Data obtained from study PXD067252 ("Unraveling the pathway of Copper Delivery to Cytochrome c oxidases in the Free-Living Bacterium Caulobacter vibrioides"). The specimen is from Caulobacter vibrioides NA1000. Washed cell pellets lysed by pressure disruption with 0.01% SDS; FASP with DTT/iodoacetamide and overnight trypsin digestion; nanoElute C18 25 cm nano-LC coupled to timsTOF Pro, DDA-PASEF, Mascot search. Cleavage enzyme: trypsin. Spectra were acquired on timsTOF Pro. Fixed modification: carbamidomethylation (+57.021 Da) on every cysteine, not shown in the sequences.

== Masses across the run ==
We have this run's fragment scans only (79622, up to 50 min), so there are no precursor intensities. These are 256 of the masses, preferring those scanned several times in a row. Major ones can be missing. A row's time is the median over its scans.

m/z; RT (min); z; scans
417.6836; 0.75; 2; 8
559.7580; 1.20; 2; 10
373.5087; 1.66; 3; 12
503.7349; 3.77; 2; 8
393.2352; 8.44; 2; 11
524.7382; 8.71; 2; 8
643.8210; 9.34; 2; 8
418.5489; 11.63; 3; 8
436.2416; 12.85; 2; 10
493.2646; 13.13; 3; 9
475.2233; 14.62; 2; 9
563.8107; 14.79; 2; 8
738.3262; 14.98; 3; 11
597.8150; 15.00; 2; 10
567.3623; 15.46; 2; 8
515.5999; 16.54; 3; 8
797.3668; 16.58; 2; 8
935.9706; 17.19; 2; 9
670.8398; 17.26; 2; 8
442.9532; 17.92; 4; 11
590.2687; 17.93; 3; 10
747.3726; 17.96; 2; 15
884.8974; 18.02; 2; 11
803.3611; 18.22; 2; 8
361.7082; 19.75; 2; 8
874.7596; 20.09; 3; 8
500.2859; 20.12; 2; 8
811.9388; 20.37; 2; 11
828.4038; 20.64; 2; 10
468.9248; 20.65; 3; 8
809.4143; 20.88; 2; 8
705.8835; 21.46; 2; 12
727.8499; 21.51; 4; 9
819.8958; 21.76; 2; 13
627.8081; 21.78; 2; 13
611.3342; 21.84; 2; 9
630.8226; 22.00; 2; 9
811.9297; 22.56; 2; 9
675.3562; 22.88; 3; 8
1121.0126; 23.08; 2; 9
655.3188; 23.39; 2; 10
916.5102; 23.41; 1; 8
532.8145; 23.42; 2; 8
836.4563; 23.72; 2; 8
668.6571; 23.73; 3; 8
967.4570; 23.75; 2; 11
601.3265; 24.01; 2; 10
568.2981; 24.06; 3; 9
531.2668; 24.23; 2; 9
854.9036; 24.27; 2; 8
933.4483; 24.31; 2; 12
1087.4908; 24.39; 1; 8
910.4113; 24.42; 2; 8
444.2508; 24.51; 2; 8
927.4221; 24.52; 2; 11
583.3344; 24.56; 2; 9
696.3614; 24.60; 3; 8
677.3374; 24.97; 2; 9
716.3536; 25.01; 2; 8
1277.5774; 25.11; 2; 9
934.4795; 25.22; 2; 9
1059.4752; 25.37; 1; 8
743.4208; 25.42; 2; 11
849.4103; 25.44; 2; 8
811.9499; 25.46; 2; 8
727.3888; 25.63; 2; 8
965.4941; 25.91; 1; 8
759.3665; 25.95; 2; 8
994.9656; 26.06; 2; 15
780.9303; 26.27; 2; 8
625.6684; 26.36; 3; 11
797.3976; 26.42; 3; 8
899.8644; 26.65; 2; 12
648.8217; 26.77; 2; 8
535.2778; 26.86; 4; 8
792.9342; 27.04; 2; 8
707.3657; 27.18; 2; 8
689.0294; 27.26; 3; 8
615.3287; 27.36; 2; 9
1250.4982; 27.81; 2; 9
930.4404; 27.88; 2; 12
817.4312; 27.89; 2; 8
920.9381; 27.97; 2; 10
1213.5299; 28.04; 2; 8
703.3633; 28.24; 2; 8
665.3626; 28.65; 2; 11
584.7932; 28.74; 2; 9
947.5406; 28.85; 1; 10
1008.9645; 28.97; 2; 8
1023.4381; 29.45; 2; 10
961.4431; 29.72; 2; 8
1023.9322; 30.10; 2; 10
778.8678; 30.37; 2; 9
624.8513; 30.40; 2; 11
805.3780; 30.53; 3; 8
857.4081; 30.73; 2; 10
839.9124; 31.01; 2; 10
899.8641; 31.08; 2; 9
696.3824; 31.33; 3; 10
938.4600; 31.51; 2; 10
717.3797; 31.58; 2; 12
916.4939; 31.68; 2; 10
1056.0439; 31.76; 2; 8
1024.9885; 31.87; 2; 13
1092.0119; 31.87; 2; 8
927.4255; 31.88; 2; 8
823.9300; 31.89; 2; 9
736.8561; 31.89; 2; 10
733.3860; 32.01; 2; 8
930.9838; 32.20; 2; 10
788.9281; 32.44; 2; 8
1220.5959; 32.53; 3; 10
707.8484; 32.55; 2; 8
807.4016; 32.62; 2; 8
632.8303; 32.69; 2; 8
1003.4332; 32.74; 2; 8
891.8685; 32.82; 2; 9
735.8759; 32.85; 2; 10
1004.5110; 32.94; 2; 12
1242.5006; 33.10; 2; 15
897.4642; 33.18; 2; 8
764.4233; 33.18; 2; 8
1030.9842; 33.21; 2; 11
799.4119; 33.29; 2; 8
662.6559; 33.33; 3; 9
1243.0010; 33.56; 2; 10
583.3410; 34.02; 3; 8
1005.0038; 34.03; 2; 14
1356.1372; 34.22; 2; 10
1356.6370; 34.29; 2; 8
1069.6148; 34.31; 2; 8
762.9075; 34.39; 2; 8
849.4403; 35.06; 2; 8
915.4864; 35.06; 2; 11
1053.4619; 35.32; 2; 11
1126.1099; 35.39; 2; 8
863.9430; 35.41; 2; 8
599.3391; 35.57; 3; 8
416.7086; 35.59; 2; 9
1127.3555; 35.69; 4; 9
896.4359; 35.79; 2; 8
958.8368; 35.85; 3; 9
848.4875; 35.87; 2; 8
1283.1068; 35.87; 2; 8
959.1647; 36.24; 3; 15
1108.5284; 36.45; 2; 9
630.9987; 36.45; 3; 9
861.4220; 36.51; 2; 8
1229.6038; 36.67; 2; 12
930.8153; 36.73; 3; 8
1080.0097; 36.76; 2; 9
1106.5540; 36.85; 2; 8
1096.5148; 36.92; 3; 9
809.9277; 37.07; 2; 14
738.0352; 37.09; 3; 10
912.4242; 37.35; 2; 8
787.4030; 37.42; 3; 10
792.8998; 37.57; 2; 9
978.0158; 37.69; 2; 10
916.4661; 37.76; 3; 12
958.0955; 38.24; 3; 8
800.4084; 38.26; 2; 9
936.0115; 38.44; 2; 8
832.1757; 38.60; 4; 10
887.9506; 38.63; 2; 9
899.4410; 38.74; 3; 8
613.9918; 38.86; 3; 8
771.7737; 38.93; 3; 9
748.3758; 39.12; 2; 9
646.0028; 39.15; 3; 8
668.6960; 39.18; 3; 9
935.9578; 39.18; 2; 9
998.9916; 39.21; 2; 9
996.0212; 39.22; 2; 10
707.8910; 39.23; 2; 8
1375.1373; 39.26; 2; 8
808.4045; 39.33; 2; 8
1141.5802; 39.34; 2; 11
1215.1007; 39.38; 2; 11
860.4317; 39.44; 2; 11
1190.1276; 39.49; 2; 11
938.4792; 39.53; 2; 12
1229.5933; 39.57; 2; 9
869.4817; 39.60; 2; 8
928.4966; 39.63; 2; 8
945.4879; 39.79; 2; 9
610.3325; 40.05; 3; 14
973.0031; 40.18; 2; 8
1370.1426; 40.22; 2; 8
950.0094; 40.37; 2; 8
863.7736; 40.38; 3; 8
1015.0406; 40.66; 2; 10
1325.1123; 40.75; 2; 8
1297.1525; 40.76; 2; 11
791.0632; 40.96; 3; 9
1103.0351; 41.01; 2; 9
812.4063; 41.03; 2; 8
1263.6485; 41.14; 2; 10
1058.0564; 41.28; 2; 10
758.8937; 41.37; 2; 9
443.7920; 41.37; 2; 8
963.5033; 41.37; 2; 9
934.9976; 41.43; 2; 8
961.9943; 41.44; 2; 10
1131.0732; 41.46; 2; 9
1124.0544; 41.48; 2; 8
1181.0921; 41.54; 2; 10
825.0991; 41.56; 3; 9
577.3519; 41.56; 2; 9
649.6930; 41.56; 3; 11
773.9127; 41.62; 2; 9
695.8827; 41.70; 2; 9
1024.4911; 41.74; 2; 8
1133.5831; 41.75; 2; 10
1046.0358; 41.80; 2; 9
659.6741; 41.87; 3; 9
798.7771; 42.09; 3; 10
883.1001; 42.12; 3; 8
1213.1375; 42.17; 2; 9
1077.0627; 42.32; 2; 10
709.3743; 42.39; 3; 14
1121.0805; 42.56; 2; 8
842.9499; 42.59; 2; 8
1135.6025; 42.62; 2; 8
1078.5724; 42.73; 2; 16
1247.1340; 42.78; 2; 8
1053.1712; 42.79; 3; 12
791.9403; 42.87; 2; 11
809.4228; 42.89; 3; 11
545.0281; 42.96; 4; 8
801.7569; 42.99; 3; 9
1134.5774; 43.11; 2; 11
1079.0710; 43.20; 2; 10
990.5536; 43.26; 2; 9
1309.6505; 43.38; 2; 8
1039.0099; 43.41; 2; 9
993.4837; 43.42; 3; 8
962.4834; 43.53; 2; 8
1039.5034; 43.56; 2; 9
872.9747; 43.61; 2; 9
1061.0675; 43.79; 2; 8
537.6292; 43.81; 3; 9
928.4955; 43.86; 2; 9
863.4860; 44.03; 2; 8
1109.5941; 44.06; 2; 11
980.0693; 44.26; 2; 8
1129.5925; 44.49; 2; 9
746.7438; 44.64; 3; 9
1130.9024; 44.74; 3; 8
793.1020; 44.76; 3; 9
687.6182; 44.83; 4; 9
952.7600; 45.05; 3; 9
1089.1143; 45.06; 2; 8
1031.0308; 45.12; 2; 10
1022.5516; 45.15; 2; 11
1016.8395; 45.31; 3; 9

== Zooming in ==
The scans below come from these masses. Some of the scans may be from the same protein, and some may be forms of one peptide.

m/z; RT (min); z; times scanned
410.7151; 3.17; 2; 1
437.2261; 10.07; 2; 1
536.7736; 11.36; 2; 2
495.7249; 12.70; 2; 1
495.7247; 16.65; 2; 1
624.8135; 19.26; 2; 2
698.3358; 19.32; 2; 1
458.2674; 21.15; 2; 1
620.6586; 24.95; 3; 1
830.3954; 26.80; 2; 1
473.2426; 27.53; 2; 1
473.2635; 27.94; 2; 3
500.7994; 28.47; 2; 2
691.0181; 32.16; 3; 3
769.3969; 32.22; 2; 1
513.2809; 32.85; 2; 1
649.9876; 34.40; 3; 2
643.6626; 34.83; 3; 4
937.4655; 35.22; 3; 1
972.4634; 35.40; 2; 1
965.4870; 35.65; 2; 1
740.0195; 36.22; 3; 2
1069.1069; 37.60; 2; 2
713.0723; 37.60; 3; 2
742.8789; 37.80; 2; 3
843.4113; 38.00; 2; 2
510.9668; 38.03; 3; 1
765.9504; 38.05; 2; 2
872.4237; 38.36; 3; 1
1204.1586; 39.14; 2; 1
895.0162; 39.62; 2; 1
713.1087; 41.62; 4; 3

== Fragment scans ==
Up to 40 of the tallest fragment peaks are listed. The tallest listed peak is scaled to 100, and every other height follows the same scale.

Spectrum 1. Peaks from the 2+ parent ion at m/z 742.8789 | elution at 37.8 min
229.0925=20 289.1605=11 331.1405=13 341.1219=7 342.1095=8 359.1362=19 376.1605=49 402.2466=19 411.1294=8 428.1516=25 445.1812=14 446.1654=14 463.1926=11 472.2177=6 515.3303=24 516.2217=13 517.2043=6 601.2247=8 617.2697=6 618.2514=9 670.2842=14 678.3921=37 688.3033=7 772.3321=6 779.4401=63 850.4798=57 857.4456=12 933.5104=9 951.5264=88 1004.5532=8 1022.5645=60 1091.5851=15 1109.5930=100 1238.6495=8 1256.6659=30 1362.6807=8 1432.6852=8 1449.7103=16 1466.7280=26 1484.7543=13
Assignment: NNFSATATYLLNR (secure, 99%)
Marked peaks:
1109.5930 → y10
951.5264 → y8
779.4401 → y6
1022.5645 → y9
850.4798 → y7
376.1605 → b3
678.3921 → y5
1256.6659 → y11
515.3303 → y4
229.0925 → b2
402.2466 → y3
359.1362 → b3-NH3
1091.5851 → y10-H2O
445.1812 → b4-H2O
446.1654 → b4-NH3
516.2217 → b5-H2O
1484.7543 → prec
463.1926 → b4
289.1605 → y2
618.2514 → b6-NH3
933.5104 → y8-H2O
1004.5532 → y9-H2O
1238.6495 → y11-H2O
688.3033 → b7-H2O
617.2697 → b6-H2O
517.2043 → b5-NH3

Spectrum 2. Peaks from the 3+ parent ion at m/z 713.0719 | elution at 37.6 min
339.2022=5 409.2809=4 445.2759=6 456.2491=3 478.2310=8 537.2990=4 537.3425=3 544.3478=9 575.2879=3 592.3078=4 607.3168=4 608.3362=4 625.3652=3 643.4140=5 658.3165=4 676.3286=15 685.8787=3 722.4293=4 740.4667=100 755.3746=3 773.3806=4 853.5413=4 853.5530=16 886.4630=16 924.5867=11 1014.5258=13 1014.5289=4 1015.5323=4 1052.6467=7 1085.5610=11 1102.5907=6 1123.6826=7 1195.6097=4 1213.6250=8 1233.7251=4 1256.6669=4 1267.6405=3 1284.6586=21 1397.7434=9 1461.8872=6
Assignment: GYKEPTPIQAQAIPVVLQGK (secure, 99%)
Marked peaks:
740.4667 → y7
1284.6586 → b12
853.5530 → y8
886.4630 → b8
676.3286 → b6
1014.5258 → b9
1085.5610 → b10
924.5867 → y9
1397.7434 → b13
544.3478 → y5
1213.6250 → b11
478.2310 → b4
1052.6467 → y10
1123.6826 → y11
445.2759 → y4
1461.8872 → y14
339.2022 → int(PIQ)
643.4140 → y6
1256.6669 → a12
607.3168 → b11(2+)
1015.5323 → b9+i
1195.6097 → b11-H2O
658.3165 → b6-H2O
608.3362 → int(PTPIQA)
773.3806 → b7
409.2809 → int(IPVV)
1267.6405 → b12-NH3
755.3746 → b7-H2O
537.3425 → int(PVVLQ)
575.2879 → b5
456.2491 → int(KEPT)

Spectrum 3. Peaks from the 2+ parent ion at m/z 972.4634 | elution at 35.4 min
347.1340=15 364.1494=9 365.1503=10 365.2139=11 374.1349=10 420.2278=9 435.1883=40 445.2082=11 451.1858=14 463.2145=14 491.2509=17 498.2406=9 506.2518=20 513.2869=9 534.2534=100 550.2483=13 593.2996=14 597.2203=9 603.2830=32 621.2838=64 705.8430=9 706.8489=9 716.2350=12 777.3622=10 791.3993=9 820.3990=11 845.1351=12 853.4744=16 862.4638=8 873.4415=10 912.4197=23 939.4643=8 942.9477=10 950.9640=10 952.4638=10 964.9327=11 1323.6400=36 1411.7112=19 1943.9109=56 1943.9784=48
Assignment: AEYAVSPDTAIYATATGN[Deamidated]K (outside chance, 25%); alternatively other (favoured, 75%)
Marked peaks:
534.2534 → b5
621.2838 → b6
1943.9109 → prec
435.1883 → b4
1323.6400 → y13
603.2830 → b6-H2O
491.2509 → y5
463.2145 → int(EYAV)
705.8430 → y14(2+)
364.1494 → b3
939.4643 → y9

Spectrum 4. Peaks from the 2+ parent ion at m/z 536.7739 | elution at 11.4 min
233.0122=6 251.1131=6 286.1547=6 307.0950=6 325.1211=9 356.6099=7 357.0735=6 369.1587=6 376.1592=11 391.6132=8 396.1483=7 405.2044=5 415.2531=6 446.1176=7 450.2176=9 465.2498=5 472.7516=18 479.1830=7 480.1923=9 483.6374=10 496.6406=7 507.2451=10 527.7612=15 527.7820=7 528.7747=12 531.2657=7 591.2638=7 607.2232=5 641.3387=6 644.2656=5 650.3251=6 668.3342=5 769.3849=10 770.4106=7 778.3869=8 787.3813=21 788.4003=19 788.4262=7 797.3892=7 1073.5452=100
Assignment: ERPVGEETR (probable, 95%)
Marked peaks:
787.3813 → y7
527.7612 → prec-H2O(2+)
769.3849 → y7-H2O
591.2638 → y5
797.3892 → b7
286.1547 → b2
650.3251 → b6-H2O
465.2498 → b4-NH3
405.2044 → y3
668.3342 → b6

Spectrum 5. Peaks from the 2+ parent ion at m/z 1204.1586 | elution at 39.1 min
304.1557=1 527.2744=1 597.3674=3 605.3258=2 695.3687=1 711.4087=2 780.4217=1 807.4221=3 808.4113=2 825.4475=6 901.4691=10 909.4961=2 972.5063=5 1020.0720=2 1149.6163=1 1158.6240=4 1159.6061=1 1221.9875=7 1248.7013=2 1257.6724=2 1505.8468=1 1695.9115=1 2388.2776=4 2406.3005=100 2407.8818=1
Assignment: LAGELLNNPVQVSVAPQATTVER at M+1 (probable, 90%)
Marked peaks:
2406.3005 → prec
901.4691 → y8
825.4475 → b8
972.5063 → y9
1158.6240 → y11
597.3674 → b6
807.4221 → b8-H2O
808.4113 → b8-NH3
711.4087 → b7
1248.7013 → b12
605.3258 → y5
1257.6724 → y12
1505.8468 → b15
304.1557 → y2
1695.9115 → y16
1149.6163 → b11

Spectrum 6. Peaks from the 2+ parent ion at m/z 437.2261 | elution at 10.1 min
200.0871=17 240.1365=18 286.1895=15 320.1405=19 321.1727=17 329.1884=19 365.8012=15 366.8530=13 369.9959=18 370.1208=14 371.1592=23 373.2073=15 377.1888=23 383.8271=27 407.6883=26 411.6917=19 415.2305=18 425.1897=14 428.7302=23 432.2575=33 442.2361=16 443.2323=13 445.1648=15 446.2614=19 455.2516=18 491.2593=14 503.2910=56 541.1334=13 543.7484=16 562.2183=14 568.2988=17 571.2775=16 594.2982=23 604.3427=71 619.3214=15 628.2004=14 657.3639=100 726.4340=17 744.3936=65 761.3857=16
Assignment: [Gln->pyro-Glu]-QSATAEKR (probable, 90%)
Marked peaks:
657.3639 → y6-H2O
604.3427 → y5
744.3936 → y7-H2O
503.2910 → y4
432.2575 → y3
371.1592 → b4
329.1884 → y6-H2O(2+)
415.2305 → y3-NH3
286.1895 → y2-NH3

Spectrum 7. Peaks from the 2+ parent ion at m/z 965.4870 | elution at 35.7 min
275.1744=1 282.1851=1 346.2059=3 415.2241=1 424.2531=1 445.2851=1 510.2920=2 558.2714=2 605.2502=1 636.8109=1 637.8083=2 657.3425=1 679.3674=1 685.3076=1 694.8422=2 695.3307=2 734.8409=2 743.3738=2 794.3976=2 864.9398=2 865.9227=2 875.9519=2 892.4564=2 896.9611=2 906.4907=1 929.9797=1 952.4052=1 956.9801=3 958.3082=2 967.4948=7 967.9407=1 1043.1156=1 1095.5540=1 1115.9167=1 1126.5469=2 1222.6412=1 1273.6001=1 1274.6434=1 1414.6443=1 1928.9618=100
Assignment: VTVDLEHN[Deamidated]DNIYAVAAGK (uncertain, 55%); alternatively VTVDLEHNDNIYAVAAGK at M+1 (outside chance, 30%); alternatively other (outside chance, 15%)
A deamidated peptide is hard to tell from a heavier isotope of the unmodified one.
Marked peaks for the leading candidate:
956.9801 → prec-NH3(2+)
346.2059 → y4
510.2920 → b5-H2O
734.8409 → b13-NH3(2+)
794.3976 → b7
282.1851 → b3-H2O
1414.6443 → b12
657.3425 → b6
445.2851 → y5
1273.6001 → y12
906.4907 → y9
275.1744 → y3
679.3674 → y7
415.2241 → b4

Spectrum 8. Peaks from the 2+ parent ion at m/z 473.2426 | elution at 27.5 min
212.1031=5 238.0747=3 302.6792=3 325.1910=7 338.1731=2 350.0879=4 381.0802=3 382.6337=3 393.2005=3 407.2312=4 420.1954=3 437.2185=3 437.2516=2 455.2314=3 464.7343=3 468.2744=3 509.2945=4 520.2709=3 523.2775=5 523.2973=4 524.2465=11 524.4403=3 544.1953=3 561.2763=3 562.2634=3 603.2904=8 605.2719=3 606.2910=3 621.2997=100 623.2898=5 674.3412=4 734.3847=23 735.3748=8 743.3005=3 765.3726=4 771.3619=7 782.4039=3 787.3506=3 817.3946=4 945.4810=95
Assignment: QT[Dehydrated]IPSFDR (probable, 90%)
Marked peaks:
621.2997 → y5
945.4810 → prec
734.3847 → y6
524.2465 → y4
603.2904 → y5-H2O
771.3619 → b7
325.1910 → b3
212.1031 → b2
464.7343 → prec-NH3(2+)
437.2185 → y3

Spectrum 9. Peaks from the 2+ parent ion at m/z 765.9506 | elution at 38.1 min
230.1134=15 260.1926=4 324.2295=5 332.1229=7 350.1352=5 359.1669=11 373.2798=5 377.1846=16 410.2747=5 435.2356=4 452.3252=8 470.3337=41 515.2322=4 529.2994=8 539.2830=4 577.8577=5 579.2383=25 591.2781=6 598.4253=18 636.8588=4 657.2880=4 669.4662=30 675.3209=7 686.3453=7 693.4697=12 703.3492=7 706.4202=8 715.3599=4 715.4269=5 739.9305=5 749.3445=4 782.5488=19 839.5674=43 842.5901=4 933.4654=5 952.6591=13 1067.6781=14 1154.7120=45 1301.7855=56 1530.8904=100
Assignment: TQFSDLGLAKPLLK (secure, 99%)
Marked peaks:
1530.8904 → prec
1301.7855 → y12
1154.7120 → y11
839.5674 → y8
470.3337 → y4
669.4662 → y6
579.2383 → b5
782.5488 → y7
598.4253 → y5
377.1846 → b3
230.1134 → b2
1067.6781 → y10
952.6591 → y9
359.1669 → b3-H2O
706.4202 → y13-H2O(2+)
452.3252 → y4-H2O
332.1229 → int(FSD-H2O)
933.4654 → b9
373.2798 → y3
577.8577 → y11(2+)
715.4269 → y13(2+)
350.1352 → int(FSD)
410.2747 → int(LAKP)
324.2295 → int(PLL)
749.3445 → b7
260.1926 → y2

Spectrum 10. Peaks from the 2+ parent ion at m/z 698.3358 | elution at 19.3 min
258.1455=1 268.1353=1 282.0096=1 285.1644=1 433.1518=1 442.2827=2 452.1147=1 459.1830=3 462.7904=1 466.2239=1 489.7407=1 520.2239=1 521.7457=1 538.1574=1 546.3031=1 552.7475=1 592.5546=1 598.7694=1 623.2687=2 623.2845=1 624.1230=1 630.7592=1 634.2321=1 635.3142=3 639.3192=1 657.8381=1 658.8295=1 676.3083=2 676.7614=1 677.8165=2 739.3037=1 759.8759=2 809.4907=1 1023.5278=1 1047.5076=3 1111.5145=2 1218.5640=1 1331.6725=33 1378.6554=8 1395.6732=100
Assignment: QRPTYDEM[Oxidation]LAR (uncertain, 60%); alternatively other (uncertain, 40%)
Marked peaks:
1395.6732 → prec
1047.5076 → y9-CH4SO
635.3142 → y5
1111.5145 → y9
268.1353 → b2-NH3
285.1644 → b2

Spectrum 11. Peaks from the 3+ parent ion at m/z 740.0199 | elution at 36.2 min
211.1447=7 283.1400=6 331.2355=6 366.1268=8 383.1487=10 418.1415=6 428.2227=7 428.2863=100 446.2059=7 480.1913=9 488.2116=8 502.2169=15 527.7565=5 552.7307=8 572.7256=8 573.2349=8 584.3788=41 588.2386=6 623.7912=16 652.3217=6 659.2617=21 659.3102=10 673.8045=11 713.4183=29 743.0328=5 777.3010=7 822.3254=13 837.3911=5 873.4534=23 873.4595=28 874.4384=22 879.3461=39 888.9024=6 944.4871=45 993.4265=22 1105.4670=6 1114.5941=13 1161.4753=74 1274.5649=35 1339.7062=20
Assignment: MNHFEYGPQGLACEGVPLAK (secure, 99%)
Marked peaks:
428.2863 → y4
1161.4753 → b10
944.4871 → y9
584.3788 → y6
879.3461 → b7
1274.5649 → b11
713.4183 → y7
873.4534 → y8
659.2617 → b5
1339.7062 → y13
1114.5941 → y11
822.3254 → b6
383.1487 → b3
480.1913 → b8-NH3(2+)
366.1268 → b3-NH3
572.7256 → b10-NH3(2+)
552.7307 → b9(2+)
446.2059 → int(YGPQ)
211.1447 → int(PL)
428.2227 → y8-H2O(2+)
418.1415 → int(ACEG)
283.1400 → int(GPQ)
331.2355 → y3

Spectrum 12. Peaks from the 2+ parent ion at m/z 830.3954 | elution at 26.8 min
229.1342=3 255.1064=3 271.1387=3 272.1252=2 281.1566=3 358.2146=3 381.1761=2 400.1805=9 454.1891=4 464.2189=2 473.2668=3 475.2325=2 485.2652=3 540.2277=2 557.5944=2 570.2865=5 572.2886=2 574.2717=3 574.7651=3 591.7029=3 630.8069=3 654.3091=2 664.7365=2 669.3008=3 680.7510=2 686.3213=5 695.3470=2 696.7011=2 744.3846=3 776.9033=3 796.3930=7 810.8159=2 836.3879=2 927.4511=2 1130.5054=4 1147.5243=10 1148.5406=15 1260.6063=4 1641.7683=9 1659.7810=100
Assignment: GDVQIGYMKQSYDR (probable, 90%)
Marked peaks:
1659.7810 → prec
1147.5243 → y9
400.1805 → b4
796.3930 → y6
686.3213 → y11-NH3(2+)
570.2865 → b6
1260.6063 → y10
1130.5054 → y9-NH3
630.8069 → y10(2+)
574.2717 → y9(2+)
927.4511 → y7
464.2189 → y7(2+)
475.2325 → int(MKQS)
272.1252 → b3

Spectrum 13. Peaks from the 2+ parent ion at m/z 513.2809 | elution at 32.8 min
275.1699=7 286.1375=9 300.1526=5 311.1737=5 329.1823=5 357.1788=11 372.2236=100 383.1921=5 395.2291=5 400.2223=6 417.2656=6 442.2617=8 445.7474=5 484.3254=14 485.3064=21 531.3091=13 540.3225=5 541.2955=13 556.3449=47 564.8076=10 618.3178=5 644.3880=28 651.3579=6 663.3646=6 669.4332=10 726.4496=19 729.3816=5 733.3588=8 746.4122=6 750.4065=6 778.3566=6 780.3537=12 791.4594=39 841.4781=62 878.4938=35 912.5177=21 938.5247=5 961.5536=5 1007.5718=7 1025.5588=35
Assignment: FSFIRPMK (secure, 99%)
Marked peaks:
791.4594 → y6
878.4938 → y7
1025.5588 → prec
644.3880 → y5
531.3091 → y4
651.3579 → b5
Likely co-fragmented peptide: LADGLALPAGK [z=2] - y3 275.1699, b3 300.1526, b4 357.1788, y4 372.2236, y5 485.3064, b6 541.2955, y6 556.3449, y7 669.4332, y8 726.4496, y9 841.4781, y10 912.5177

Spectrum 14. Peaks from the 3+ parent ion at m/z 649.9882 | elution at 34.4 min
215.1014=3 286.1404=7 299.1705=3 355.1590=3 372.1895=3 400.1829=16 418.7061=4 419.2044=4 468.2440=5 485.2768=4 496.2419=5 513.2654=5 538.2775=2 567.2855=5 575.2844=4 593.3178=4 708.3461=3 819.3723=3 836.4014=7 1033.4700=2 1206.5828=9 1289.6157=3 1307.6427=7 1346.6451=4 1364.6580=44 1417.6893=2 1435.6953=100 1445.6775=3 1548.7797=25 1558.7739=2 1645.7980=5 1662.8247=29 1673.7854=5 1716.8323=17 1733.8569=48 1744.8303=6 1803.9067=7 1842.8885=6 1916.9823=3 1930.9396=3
Assignment: DVANIAGTGVVDQDFRDR (secure, 99%)
Marked peaks:
1435.6953 → y13
1733.8569 → y16
1364.6580 → y12
1662.8247 → y15
1548.7797 → y14
1716.8323 → y16-NH3
400.1829 → b4
1206.5828 → y10
1307.6427 → y11
286.1404 → b3
836.4014 → y6
1645.7980 → y15-NH3
496.2419 → b5-NH3
567.2855 → b6-NH3
513.2654 → b5
575.2844 → y9(2+)
1346.6451 → y12-H2O
593.3178 → y4
419.2044 → int(DFR)
418.7061 → y6(2+)
299.1705 → int(ANI)
372.1895 → a4
819.3723 → y6-NH3
215.1014 → b2
1289.6157 → y11-H2O
708.3461 → y5
1417.6893 → y13-H2O
1033.4700 → y8-NH3

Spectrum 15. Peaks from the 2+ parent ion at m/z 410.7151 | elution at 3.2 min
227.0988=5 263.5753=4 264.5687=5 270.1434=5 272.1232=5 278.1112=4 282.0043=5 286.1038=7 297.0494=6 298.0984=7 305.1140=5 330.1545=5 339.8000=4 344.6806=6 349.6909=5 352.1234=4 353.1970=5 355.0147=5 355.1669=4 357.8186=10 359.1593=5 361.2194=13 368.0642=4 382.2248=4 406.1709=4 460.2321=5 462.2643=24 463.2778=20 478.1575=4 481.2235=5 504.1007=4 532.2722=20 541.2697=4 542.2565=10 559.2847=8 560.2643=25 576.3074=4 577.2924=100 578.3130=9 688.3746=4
Assignment: DKN[Deamidated]TSVR (probable, 90%)
Marked peaks:
577.2924 → y5
560.2643 → y5-NH3
462.2643 → y4
361.2194 → y3
559.2847 → y5-H2O
344.6806 → y6-NH3(2+)
359.1593 → b3
227.0988 → b2-NH3
353.1970 → y6(2+)

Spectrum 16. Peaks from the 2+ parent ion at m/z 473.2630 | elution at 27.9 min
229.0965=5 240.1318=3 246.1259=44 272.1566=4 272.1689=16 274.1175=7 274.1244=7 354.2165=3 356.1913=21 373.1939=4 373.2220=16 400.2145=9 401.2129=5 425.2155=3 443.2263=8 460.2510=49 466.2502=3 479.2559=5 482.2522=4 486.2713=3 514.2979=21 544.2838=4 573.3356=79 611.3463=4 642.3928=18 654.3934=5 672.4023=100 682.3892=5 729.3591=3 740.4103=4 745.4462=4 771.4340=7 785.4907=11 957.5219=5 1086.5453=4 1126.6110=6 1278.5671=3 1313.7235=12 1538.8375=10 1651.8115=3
Assignment: CLVLSPTR (secure, 99%)
Marked peaks:
672.4023 → y6
573.3356 → y5
460.2510 → y4
246.1259 → a2
356.1913 → y3-NH3
373.2220 → y3
785.4907 → y7
443.2263 → y4-NH3
274.1244 → b2
654.3934 → y6-H2O
373.1939 → b3
486.2713 → b4

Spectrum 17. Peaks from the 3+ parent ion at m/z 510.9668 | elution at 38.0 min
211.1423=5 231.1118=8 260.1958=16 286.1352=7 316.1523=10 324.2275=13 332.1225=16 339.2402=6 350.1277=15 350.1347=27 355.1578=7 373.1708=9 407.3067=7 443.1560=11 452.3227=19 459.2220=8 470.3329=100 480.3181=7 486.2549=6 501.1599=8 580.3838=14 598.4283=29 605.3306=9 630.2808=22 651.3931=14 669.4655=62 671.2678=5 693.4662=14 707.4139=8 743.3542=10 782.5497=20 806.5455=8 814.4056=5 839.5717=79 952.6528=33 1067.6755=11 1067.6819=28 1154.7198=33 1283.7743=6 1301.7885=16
The same neutral mass as scan 9, at another charge and at about the same time. Shared peaks include that scan's y5, y6, y7, y8, y9, y10, y11 and y12.
Assignment: TQFSDLGLAKPLLK (secure, 99%)
Marked peaks:
470.3329 → y4
839.5717 → y8
669.4655 → y6
952.6528 → y9
1154.7198 → y11
598.4283 → y5
1067.6819 → y10
350.1347 → int(FSD)
782.5497 → y7
452.3227 → y4-H2O
1301.7885 → y12
332.1225 → int(FSD-H2O)
260.1958 → y2
651.3931 → y12(2+)
324.2275 → int(PLL)
316.1523 → int(SDL)
373.1708 → int(SDLG)
339.2402 → int(KPL)
1283.7743 → y12-H2O
211.1423 → int(PL)

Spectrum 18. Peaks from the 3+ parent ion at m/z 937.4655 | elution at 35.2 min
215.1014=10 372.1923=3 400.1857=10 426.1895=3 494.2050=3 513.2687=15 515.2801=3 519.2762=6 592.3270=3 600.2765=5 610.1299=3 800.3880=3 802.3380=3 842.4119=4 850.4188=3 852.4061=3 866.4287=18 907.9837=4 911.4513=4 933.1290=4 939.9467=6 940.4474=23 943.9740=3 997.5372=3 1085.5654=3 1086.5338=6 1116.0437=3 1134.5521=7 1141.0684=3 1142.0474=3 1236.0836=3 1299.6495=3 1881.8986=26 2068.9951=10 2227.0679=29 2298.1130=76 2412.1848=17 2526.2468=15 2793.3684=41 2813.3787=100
Relative to scan 14, this peptide measures about 862.43 Da heavier. Shared peaks include that scan's b2, b4 and b5. Moved by the same mass: scan 14's y10 to 2068.9951 (y18 here), y12 to 2227.0679 (y20 here), y13 to 2298.1130 (y21 here).
Assignment: DVANIAGTGVVDQDFRDRNELSYGAK (probable, 90%)
Marked peaks:
2298.1130 → y21
2227.0679 → y20
513.2687 → b5
400.1857 → b4
2068.9951 → y18
215.1014 → b2
1134.5521 → y10-H2O
519.2762 → y9(2+)
1141.0684 → y21-NH3(2+)
997.5372 → b11

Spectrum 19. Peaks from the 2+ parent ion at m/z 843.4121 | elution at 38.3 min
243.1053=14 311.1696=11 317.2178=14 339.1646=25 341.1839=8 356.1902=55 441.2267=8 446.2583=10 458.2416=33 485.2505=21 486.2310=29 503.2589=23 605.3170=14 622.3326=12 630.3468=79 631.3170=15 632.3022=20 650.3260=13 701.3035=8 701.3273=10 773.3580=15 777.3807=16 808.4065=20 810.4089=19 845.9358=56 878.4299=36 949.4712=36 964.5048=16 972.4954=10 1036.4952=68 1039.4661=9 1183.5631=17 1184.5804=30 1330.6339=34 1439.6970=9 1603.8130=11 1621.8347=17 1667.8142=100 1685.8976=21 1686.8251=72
Assignment: QNLFFSATM[Oxidation]PSEIGK (secure, 99%)
Marked peaks:
630.3468 → y6
1036.4952 → y10
356.1902 → b3
878.4299 → y8
949.4712 → y9
1330.6339 → y12
486.2310 → b4-NH3
339.1646 → b3-NH3
503.2589 → b4
485.2505 → b4-H2O
808.4065 → b7
1183.5631 → y11
777.3807 → y7
317.2178 → y3
243.1053 → b2
650.3260 → b5
622.3326 → a5
972.4954 → y10-CH4SO
446.2583 → y4
1039.4661 → b9-NH3

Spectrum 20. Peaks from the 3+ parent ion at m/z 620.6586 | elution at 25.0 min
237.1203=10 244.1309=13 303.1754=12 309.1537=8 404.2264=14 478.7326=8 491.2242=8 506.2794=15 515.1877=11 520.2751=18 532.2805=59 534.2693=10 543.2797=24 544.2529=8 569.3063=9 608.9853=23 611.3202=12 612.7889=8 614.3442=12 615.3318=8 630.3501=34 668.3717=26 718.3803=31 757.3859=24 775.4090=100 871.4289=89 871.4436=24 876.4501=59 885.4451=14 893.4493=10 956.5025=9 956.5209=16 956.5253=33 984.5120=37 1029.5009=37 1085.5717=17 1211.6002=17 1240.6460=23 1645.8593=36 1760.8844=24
Assignment: VDIERGSNLTGSVQTQR (secure, 99%)
Marked peaks:
775.4090 → y7
871.4289 → b8
876.4501 → y8
532.2805 → y4
984.5120 → b9
1645.8593 → y15
718.3803 → y6
757.3859 → b7
543.2797 → b10(2+)
1760.8844 → y16
1211.6002 → b12-H2O
1085.5717 → b10
956.5209 → a9
404.2264 → y3
244.1309 → int(GSV)
303.1754 → y2
534.2693 → b10-H2O(2+)

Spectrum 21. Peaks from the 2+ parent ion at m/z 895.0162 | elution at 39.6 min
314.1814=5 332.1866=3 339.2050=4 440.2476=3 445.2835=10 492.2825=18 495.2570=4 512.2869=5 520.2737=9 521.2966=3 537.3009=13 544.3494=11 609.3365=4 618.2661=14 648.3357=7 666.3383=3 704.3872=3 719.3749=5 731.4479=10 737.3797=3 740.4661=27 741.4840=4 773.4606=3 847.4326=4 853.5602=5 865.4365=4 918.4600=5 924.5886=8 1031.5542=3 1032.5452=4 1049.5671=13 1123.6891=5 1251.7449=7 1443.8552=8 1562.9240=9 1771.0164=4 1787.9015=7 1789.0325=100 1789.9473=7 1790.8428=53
Relative to scan 2, this peptide measures about 348.18 Da lighter. Shared peaks include that scan's y4, y5, y7, y8, y9 and y11. Shifted by that mass: that scan's b9 to 666.3383 (b6 here), b10 to 737.3797 (b7 here), b11 to 865.4365 (b8 here), b13 to 1049.5671 (b10 here).
Assignment: EPTPIQAQAIPVVLQGK (secure, 99%)
Marked peaks:
1789.0325 → prec
740.4661 → y7
537.3009 → int(PTPIQ)
1049.5671 → b10
544.3494 → y5
731.4479 → y14(2+)
445.2835 → y4
1562.9240 → y15
520.2737 → b5-H2O
924.5886 → y9
1251.7449 → y12
648.3357 → b6-H2O
1123.6891 → y11
918.4600 → b9-H2O
719.3749 → b7-H2O
853.5602 → y8
314.1814 → y3-H2O
1032.5452 → b10-NH3
609.3365 → int(PIQAQA)
847.4326 → b8-H2O
339.2050 → int(PIQ)
865.4365 → b8
773.4606 → y15-NH3(2+)
332.1866 → y3
1031.5542 → b10-H2O
666.3383 → b6
737.3797 → b7
440.2476 → int(TPIQ)

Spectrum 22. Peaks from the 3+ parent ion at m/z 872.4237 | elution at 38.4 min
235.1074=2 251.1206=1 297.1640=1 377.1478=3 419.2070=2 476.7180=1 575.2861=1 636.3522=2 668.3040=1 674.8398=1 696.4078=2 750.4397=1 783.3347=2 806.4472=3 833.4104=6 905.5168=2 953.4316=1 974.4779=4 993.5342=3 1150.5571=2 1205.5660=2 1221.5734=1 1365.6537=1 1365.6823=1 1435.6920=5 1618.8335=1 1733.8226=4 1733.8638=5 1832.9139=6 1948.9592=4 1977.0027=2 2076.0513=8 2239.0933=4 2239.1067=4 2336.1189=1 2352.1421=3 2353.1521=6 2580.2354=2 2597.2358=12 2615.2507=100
Relative to scan 14, the neutral mass is about 667.31 Da heavier. Shared peaks include that scan's y9(2+), y13 and y16. Moved by the same mass: that scan's b3 to 953.4316 (b8 here).
Assignment: DFNYKDVANIAGTGVVDQDFRDR (probable, 90%)
Marked peaks:
2615.2507 → prec
2076.0513 → y19
1832.9139 → y17
2353.1521 → y21
1733.8638 → y16
1435.6920 → y13
2239.1067 → y20
974.4779 → y18(2+)
377.1478 → b3
419.2070 → int(DFR)
783.3347 → b6
235.1074 → a2
668.3040 → b5
297.1640 → y4(2+)
2336.1189 → y21-NH3
953.4316 → b8
575.2861 → y9(2+)

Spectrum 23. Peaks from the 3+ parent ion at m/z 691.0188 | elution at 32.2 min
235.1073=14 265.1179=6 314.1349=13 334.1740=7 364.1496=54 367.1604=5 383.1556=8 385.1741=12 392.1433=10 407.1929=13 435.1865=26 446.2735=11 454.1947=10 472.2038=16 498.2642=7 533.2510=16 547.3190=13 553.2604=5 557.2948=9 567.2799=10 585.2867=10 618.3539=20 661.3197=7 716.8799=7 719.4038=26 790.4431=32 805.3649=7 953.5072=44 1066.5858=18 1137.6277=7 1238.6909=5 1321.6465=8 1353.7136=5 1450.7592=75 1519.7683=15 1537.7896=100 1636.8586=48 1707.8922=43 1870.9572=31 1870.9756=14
Assignment: AEYAVSPDTAIYATATGNKK (secure, 99%)
Marked peaks:
1537.7896 → y15
1450.7592 → y14
364.1496 → b3
1636.8586 → y16
953.5072 → y9
1707.8922 → y17
790.4431 → y8
1870.9572 → y18
435.1865 → b4
719.4038 → y7
618.3539 → y6
1066.5858 → y10
1519.7683 → y15-H2O
235.1073 → int(YA)
547.3190 → y5
314.1349 → int(PDT)
407.1929 → a4
385.1741 → int(PDTA)
446.2735 → y4
716.8799 → y14-H2O(2+)
661.3197 → int(PDTAIY)
334.1740 → int(YAV)
1137.6277 → y11
1353.7136 → y13
1238.6909 → y12

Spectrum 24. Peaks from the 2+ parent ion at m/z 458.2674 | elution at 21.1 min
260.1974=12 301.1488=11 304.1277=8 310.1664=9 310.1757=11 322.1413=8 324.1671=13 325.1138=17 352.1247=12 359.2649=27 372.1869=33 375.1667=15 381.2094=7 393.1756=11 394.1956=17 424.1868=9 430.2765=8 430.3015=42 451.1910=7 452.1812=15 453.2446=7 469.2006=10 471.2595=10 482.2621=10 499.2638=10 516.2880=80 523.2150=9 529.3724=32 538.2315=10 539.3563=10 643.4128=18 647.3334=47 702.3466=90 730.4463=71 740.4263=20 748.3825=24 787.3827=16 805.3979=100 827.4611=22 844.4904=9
Assignment: ANSNVAVLK (secure, 99%)
Marked peaks:
730.4463 → y7
430.3015 → y4
372.1869 → int(SNVA)
529.3724 → y5
359.2649 → y3
827.4611 → y8-NH3
643.4128 → y6
260.1974 → y2
301.1488 → int(SNV)
469.2006 → b5-NH3
844.4904 → y8

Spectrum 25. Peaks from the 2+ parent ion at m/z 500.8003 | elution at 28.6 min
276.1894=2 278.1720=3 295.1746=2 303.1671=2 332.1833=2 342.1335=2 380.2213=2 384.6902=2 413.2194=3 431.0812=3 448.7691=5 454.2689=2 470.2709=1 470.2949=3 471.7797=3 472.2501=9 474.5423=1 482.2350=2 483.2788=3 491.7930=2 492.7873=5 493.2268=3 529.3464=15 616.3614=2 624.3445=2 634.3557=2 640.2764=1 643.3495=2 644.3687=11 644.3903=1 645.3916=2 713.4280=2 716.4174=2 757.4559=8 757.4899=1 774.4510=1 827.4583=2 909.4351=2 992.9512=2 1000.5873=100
Assignment: SRLDGLLAR (probable, 90%)
Marked peaks:
1000.5873 → prec
529.3464 → y5
644.3687 → y6
472.2501 → b4
757.4559 → y7
448.7691 → y8-NH3(2+)
491.7930 → prec-H2O(2+)
624.3445 → b6-H2O

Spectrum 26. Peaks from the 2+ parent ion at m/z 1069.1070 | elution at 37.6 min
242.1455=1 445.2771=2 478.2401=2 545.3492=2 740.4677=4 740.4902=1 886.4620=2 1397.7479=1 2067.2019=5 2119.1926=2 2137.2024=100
Same neutral mass as scan 2, at another charge and at about the same time. The peaks in common include scan 2's b8, b13, y4 and y7.
Assignment: GYKEPTPIQAQAIPVVLQGK (uncertain, 60%); alternatively other (uncertain, 40%)
Marked peaks:
2137.2024 → prec
740.4677 → y7
886.4620 → b8
445.2771 → y4
1397.7479 → b13

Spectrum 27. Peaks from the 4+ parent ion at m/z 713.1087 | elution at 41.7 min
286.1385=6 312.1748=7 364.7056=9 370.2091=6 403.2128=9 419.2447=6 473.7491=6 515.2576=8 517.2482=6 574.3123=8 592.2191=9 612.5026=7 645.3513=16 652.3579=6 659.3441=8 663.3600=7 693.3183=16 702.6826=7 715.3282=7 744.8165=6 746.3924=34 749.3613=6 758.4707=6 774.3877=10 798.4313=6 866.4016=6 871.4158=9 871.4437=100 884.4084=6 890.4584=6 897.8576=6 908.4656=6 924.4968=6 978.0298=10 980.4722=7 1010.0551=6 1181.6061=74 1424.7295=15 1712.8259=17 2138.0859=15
Assignment: GIDVNDVSHVINYELPNVPEAYVHR (probable, 90%)
Marked peaks:
871.4437 → y7
1181.6061 → y10
645.3513 → y5
774.3877 → y6
574.3123 → y4
312.1748 → y2
286.1385 → b3

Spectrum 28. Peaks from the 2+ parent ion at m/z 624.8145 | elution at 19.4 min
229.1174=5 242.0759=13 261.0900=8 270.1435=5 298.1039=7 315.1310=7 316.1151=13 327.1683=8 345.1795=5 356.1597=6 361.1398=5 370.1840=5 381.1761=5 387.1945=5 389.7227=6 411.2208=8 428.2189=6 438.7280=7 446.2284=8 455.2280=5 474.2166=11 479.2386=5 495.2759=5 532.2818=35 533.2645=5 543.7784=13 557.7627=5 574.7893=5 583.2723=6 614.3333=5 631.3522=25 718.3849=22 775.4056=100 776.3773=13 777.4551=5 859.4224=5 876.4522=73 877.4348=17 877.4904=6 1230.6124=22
Compared with scan 20, this peptide measures about 611.34 Da lighter. Shared peaks include that scan's y4, y6, y7 and y8.
Assignment: GSN[Deamidated]LTGSVQTQR (probable, 95%)
Marked peaks:
775.4056 → y7
876.4522 → y8
532.2818 → y4
631.3522 → y5
718.3849 → y6
543.7784 → y10-H2O(2+)
242.0759 → b3-H2O
474.2166 → b5
438.7280 → y8(2+)
495.2759 → y9(2+)
387.1945 → y3-NH3
229.1174 → int(N[Deamidated]L)
345.1795 → int(TGSV)
614.3333 → y5-NH3
859.4224 → y8-NH3

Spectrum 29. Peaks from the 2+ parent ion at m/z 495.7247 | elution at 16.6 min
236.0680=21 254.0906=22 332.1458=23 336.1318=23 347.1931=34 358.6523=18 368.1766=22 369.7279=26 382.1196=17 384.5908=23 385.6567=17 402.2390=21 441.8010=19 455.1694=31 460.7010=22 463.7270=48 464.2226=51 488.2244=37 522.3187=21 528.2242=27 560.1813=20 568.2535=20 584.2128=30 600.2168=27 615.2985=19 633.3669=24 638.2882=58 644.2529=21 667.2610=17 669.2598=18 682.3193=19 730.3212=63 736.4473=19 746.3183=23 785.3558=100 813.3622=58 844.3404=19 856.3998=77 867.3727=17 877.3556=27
Assignment: LM[Oxidation]DHMAEK (secure, 98%)
Marked peaks:
730.3212 → y6
813.3622 → y7-CH4SO
463.7270 → prec-CH4SO(2+)
347.1931 → y3
877.3556 → y7
644.2529 → b5
844.3404 → b7
615.2985 → y5

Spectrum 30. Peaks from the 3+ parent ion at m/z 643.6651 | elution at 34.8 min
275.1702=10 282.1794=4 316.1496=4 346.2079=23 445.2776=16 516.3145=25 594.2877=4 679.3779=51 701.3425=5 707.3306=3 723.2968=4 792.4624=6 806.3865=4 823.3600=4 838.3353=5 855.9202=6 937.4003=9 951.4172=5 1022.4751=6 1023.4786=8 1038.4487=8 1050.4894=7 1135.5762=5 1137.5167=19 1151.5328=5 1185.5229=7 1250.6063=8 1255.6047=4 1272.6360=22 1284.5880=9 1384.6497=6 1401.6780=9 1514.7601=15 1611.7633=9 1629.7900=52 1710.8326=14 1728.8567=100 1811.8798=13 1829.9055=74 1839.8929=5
Assignment: VTVDLEHNDNIYAVAAGK (secure, 99%)
Marked peaks:
1728.8567 → y16
1829.9055 → y17
1629.7900 → y15
679.3779 → y7
516.3145 → y6
346.2079 → y4
1272.6360 → y12
1137.5167 → b10
445.2776 → y5
1514.7601 → y14
1710.8326 → y16-H2O
1811.8798 → y17-H2O
275.1702 → y3
1401.6780 → y13
1023.4786 → b9
1250.6063 → b11
792.4624 → y8
855.9202 → y16-H2O(2+)
1384.6497 → y13-NH3
701.3425 → y13(2+)
1135.5762 → y11
282.1794 → b3-H2O
316.1496 → int(TVD)
806.3865 → y15-H2O(2+)
1255.6047 → y12-NH3
707.3306 → b12(2+)

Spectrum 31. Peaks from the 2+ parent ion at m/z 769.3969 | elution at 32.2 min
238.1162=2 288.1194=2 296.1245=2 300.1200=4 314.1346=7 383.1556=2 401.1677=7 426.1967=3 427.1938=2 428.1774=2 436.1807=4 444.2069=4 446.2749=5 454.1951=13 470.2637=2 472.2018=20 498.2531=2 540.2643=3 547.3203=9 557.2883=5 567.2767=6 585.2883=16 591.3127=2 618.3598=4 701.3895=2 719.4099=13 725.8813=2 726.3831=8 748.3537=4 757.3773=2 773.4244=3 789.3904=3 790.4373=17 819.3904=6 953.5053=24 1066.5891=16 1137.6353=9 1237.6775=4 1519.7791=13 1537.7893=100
Against scan 23, the neutral mass is about 533.26 Da lighter. Recurring here: that scan's y4, y5, y6, y7, y8, y9, y10 and y11.
Assignment: SPDTAIYATATGNKK (secure, 99%)
Marked peaks:
1537.7893 → prec
953.5053 → y9
472.2018 → b5
790.4373 → y8
585.2883 → b6
1066.5891 → y10
454.1951 → b5-H2O
719.4099 → y7
547.3203 → y5
1137.6353 → y11
401.1677 → b4
314.1346 → int(PDT)
819.3904 → b8
567.2767 → b6-H2O
446.2749 → y4
444.2069 → a5
618.3598 → y6
300.1200 → b3
748.3537 → b7
773.4244 → y8-NH3
296.1245 → int(PDT-H2O)
383.1556 → b4-H2O
701.3895 → y7-H2O
725.8813 → y14(2+)
288.1194 → int(DTA)

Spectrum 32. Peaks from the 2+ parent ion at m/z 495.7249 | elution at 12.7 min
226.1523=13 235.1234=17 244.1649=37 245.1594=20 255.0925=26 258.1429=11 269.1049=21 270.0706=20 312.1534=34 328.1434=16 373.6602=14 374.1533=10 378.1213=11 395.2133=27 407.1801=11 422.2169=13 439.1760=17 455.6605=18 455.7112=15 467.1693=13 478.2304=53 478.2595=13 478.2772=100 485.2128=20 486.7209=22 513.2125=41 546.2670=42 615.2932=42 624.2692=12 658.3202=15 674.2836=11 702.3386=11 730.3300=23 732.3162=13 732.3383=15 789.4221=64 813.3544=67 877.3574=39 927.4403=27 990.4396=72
The same precursor as scan 29, but 4 min earlier. Shared peaks include that scan's y5, y6 and y7.
Assignment: LM[Oxidation]DHMAEK (secure, 99%)
Marked peaks:
990.4396 → prec
813.3544 → y7-CH4SO
478.2304 → y4
615.2932 → y5
513.2125 → b4
877.3574 → y7
312.1534 → b3-CH4SO
730.3300 → y6
486.7209 → prec-H2O(2+)
439.1760 → y7(2+)
258.1429 → y2-H2O
407.1801 → y7-CH4SO(2+)

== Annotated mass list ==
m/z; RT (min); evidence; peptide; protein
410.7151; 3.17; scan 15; DKN[Deamidated]TSVR; Beta-barrel porin type 2 (A0A0H3C3X1)
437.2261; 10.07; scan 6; [Gln->pyro-Glu]-QSATAEKR; DEAD-box ATP-dependent RNA helicase RhpA (A0A0H3C5T6)
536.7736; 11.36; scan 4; ERPVGEETR; MerR-family transcriptional regulator (A0A0H3C832)
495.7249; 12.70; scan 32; LM[Oxidation]DHMAEK; DEAD-box ATP-dependent RNA helicase RhpA (A0A0H3C5T6)
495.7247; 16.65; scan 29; LM[Oxidation]DHMAEK; DEAD-box ATP-dependent RNA helicase RhpA (A0A0H3C5T6)
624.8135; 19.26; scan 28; GSN[Deamidated]LTGSVQTQR; Beta-barrel porin type 2 (A0A0H3C3X1)
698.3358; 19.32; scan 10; QRPTYDEM[Oxidation]LAR (uncertain); lysA, if the peptide is right
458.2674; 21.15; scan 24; ANSNVAVLK; lysA
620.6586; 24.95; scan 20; VDIERGSNLTGSVQTQR; Beta-barrel porin type 2 (A0A0H3C3X1)
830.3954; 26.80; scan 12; GDVQIGYMKQSYDR; Beta-barrel porin type 2 (A0A0H3C3X1)
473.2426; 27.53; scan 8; QT[Dehydrated]IPSFDR; DEAD-box ATP-dependent RNA helicase RhpA (A0A0H3C5T6)
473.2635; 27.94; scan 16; CLVLSPTR; DEAD-box ATP-dependent RNA helicase RhpA (A0A0H3C5T6)
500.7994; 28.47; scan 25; SRLDGLLAR; MerR-family transcriptional regulator (A0A0H3C832)
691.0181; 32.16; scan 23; AEYAVSPDTAIYATATGNKK; Beta-barrel porin type 2 (A0A0H3C3X1)
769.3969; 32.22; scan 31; SPDTAIYATATGNKK; Beta-barrel porin type 2 (A0A0H3C3X1)
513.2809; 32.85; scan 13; FSFIRPMK; MerR-family transcriptional regulator (A0A0H3C832)
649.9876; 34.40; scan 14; DVANIAGTGVVDQDFRDR; Beta-barrel porin type 2 (A0A0H3C3X1)
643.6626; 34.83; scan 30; VTVDLEHNDNIYAVAAGK; Beta-barrel porin type 2 (A0A0H3C3X1)
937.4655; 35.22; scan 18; DVANIAGTGVVDQDFRDRNELSYGAK; Beta-barrel porin type 2 (A0A0H3C3X1)
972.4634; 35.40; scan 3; AEYAVSPDTAIYATATGN[Deamidated]K (only a guess); Beta-barrel porin type 2 (A0A0H3C3X1), if the peptide is right
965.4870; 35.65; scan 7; VTVDLEHN[Deamidated]DNIYAVAAGK (uncertain); Beta-barrel porin type 2 (A0A0H3C3X1)
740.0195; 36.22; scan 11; MNHFEYGPQGLACEGVPLAK; lysA
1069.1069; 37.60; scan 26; GYKEPTPIQAQAIPVVLQGK (uncertain); DEAD-box ATP-dependent RNA helicase RhpA (A0A0H3C5T6), if the peptide is right
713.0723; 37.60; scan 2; GYKEPTPIQAQAIPVVLQGK; DEAD-box ATP-dependent RNA helicase RhpA (A0A0H3C5T6)
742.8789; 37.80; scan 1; NNFSATATYLLNR; Beta-barrel porin type 2 (A0A0H3C3X1)
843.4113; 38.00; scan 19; QNLFFSATM[Oxidation]PSEIGK; DEAD-box ATP-dependent RNA helicase RhpA (A0A0H3C5T6)
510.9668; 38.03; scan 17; TQFSDLGLAKPLLK; DEAD-box ATP-dependent RNA helicase RhpA (A0A0H3C5T6)
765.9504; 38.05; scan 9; TQFSDLGLAKPLLK; DEAD-box ATP-dependent RNA helicase RhpA (A0A0H3C5T6)
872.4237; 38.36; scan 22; DFNYKDVANIAGTGVVDQDFRDR; Beta-barrel porin type 2 (A0A0H3C3X1)
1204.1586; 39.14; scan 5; LAGELLNNPVQVSVAPQATTVER at M+1; DEAD-box ATP-dependent RNA helicase RhpA (A0A0H3C5T6)
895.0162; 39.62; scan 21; EPTPIQAQAIPVVLQGK; DEAD-box ATP-dependent RNA helicase RhpA (A0A0H3C5T6)
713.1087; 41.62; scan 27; GIDVNDVSHVINYELPNVPEAYVHR; DEAD-box ATP-dependent RNA helicase RhpA (A0A0H3C5T6)

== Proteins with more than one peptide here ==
- Scans 1, 7, 12, 14, 15, 18, 20, 22, 23, 28, 30 and 31: 11 peptides of Beta-barrel porin type 2 (CCNA_00162, A0A0H3C3X1). These scans cover residues 33-39, 62-79, 132-148, 194-244, 276-289 and 373-385 of its 422 residues. Scan 3 may belong here too.
- Scans 2, 5, 6, 8, 9, 16, 17, 19, 21, 27, 29 and 32: 10 peptides of DEAD-box ATP-dependent RNA helicase RhpA (CCNA_00878, A0A0H3C5T6). These scans cover residues 2-15, 21-40, 78-85, 136-143, 182-219, 308-332, 366-373 and 464-471 of its 476 residues. Scan 26 may belong here too.
- Scans 4, 13 and 25: 3 peptides of MerR-family transcriptional regulator (CCNA_01434, A0A0H3C832). These scans cover residues 32-39, 109-117 and 132-140 of its 141 residues.
- Scans 11 and 24: 2 peptides of Diaminopimelate decarboxylase (lysA, A0A0H3C9G7). These scans cover residues 1-20 and 64-72 of its 421 residues. Scan 10 may belong here too.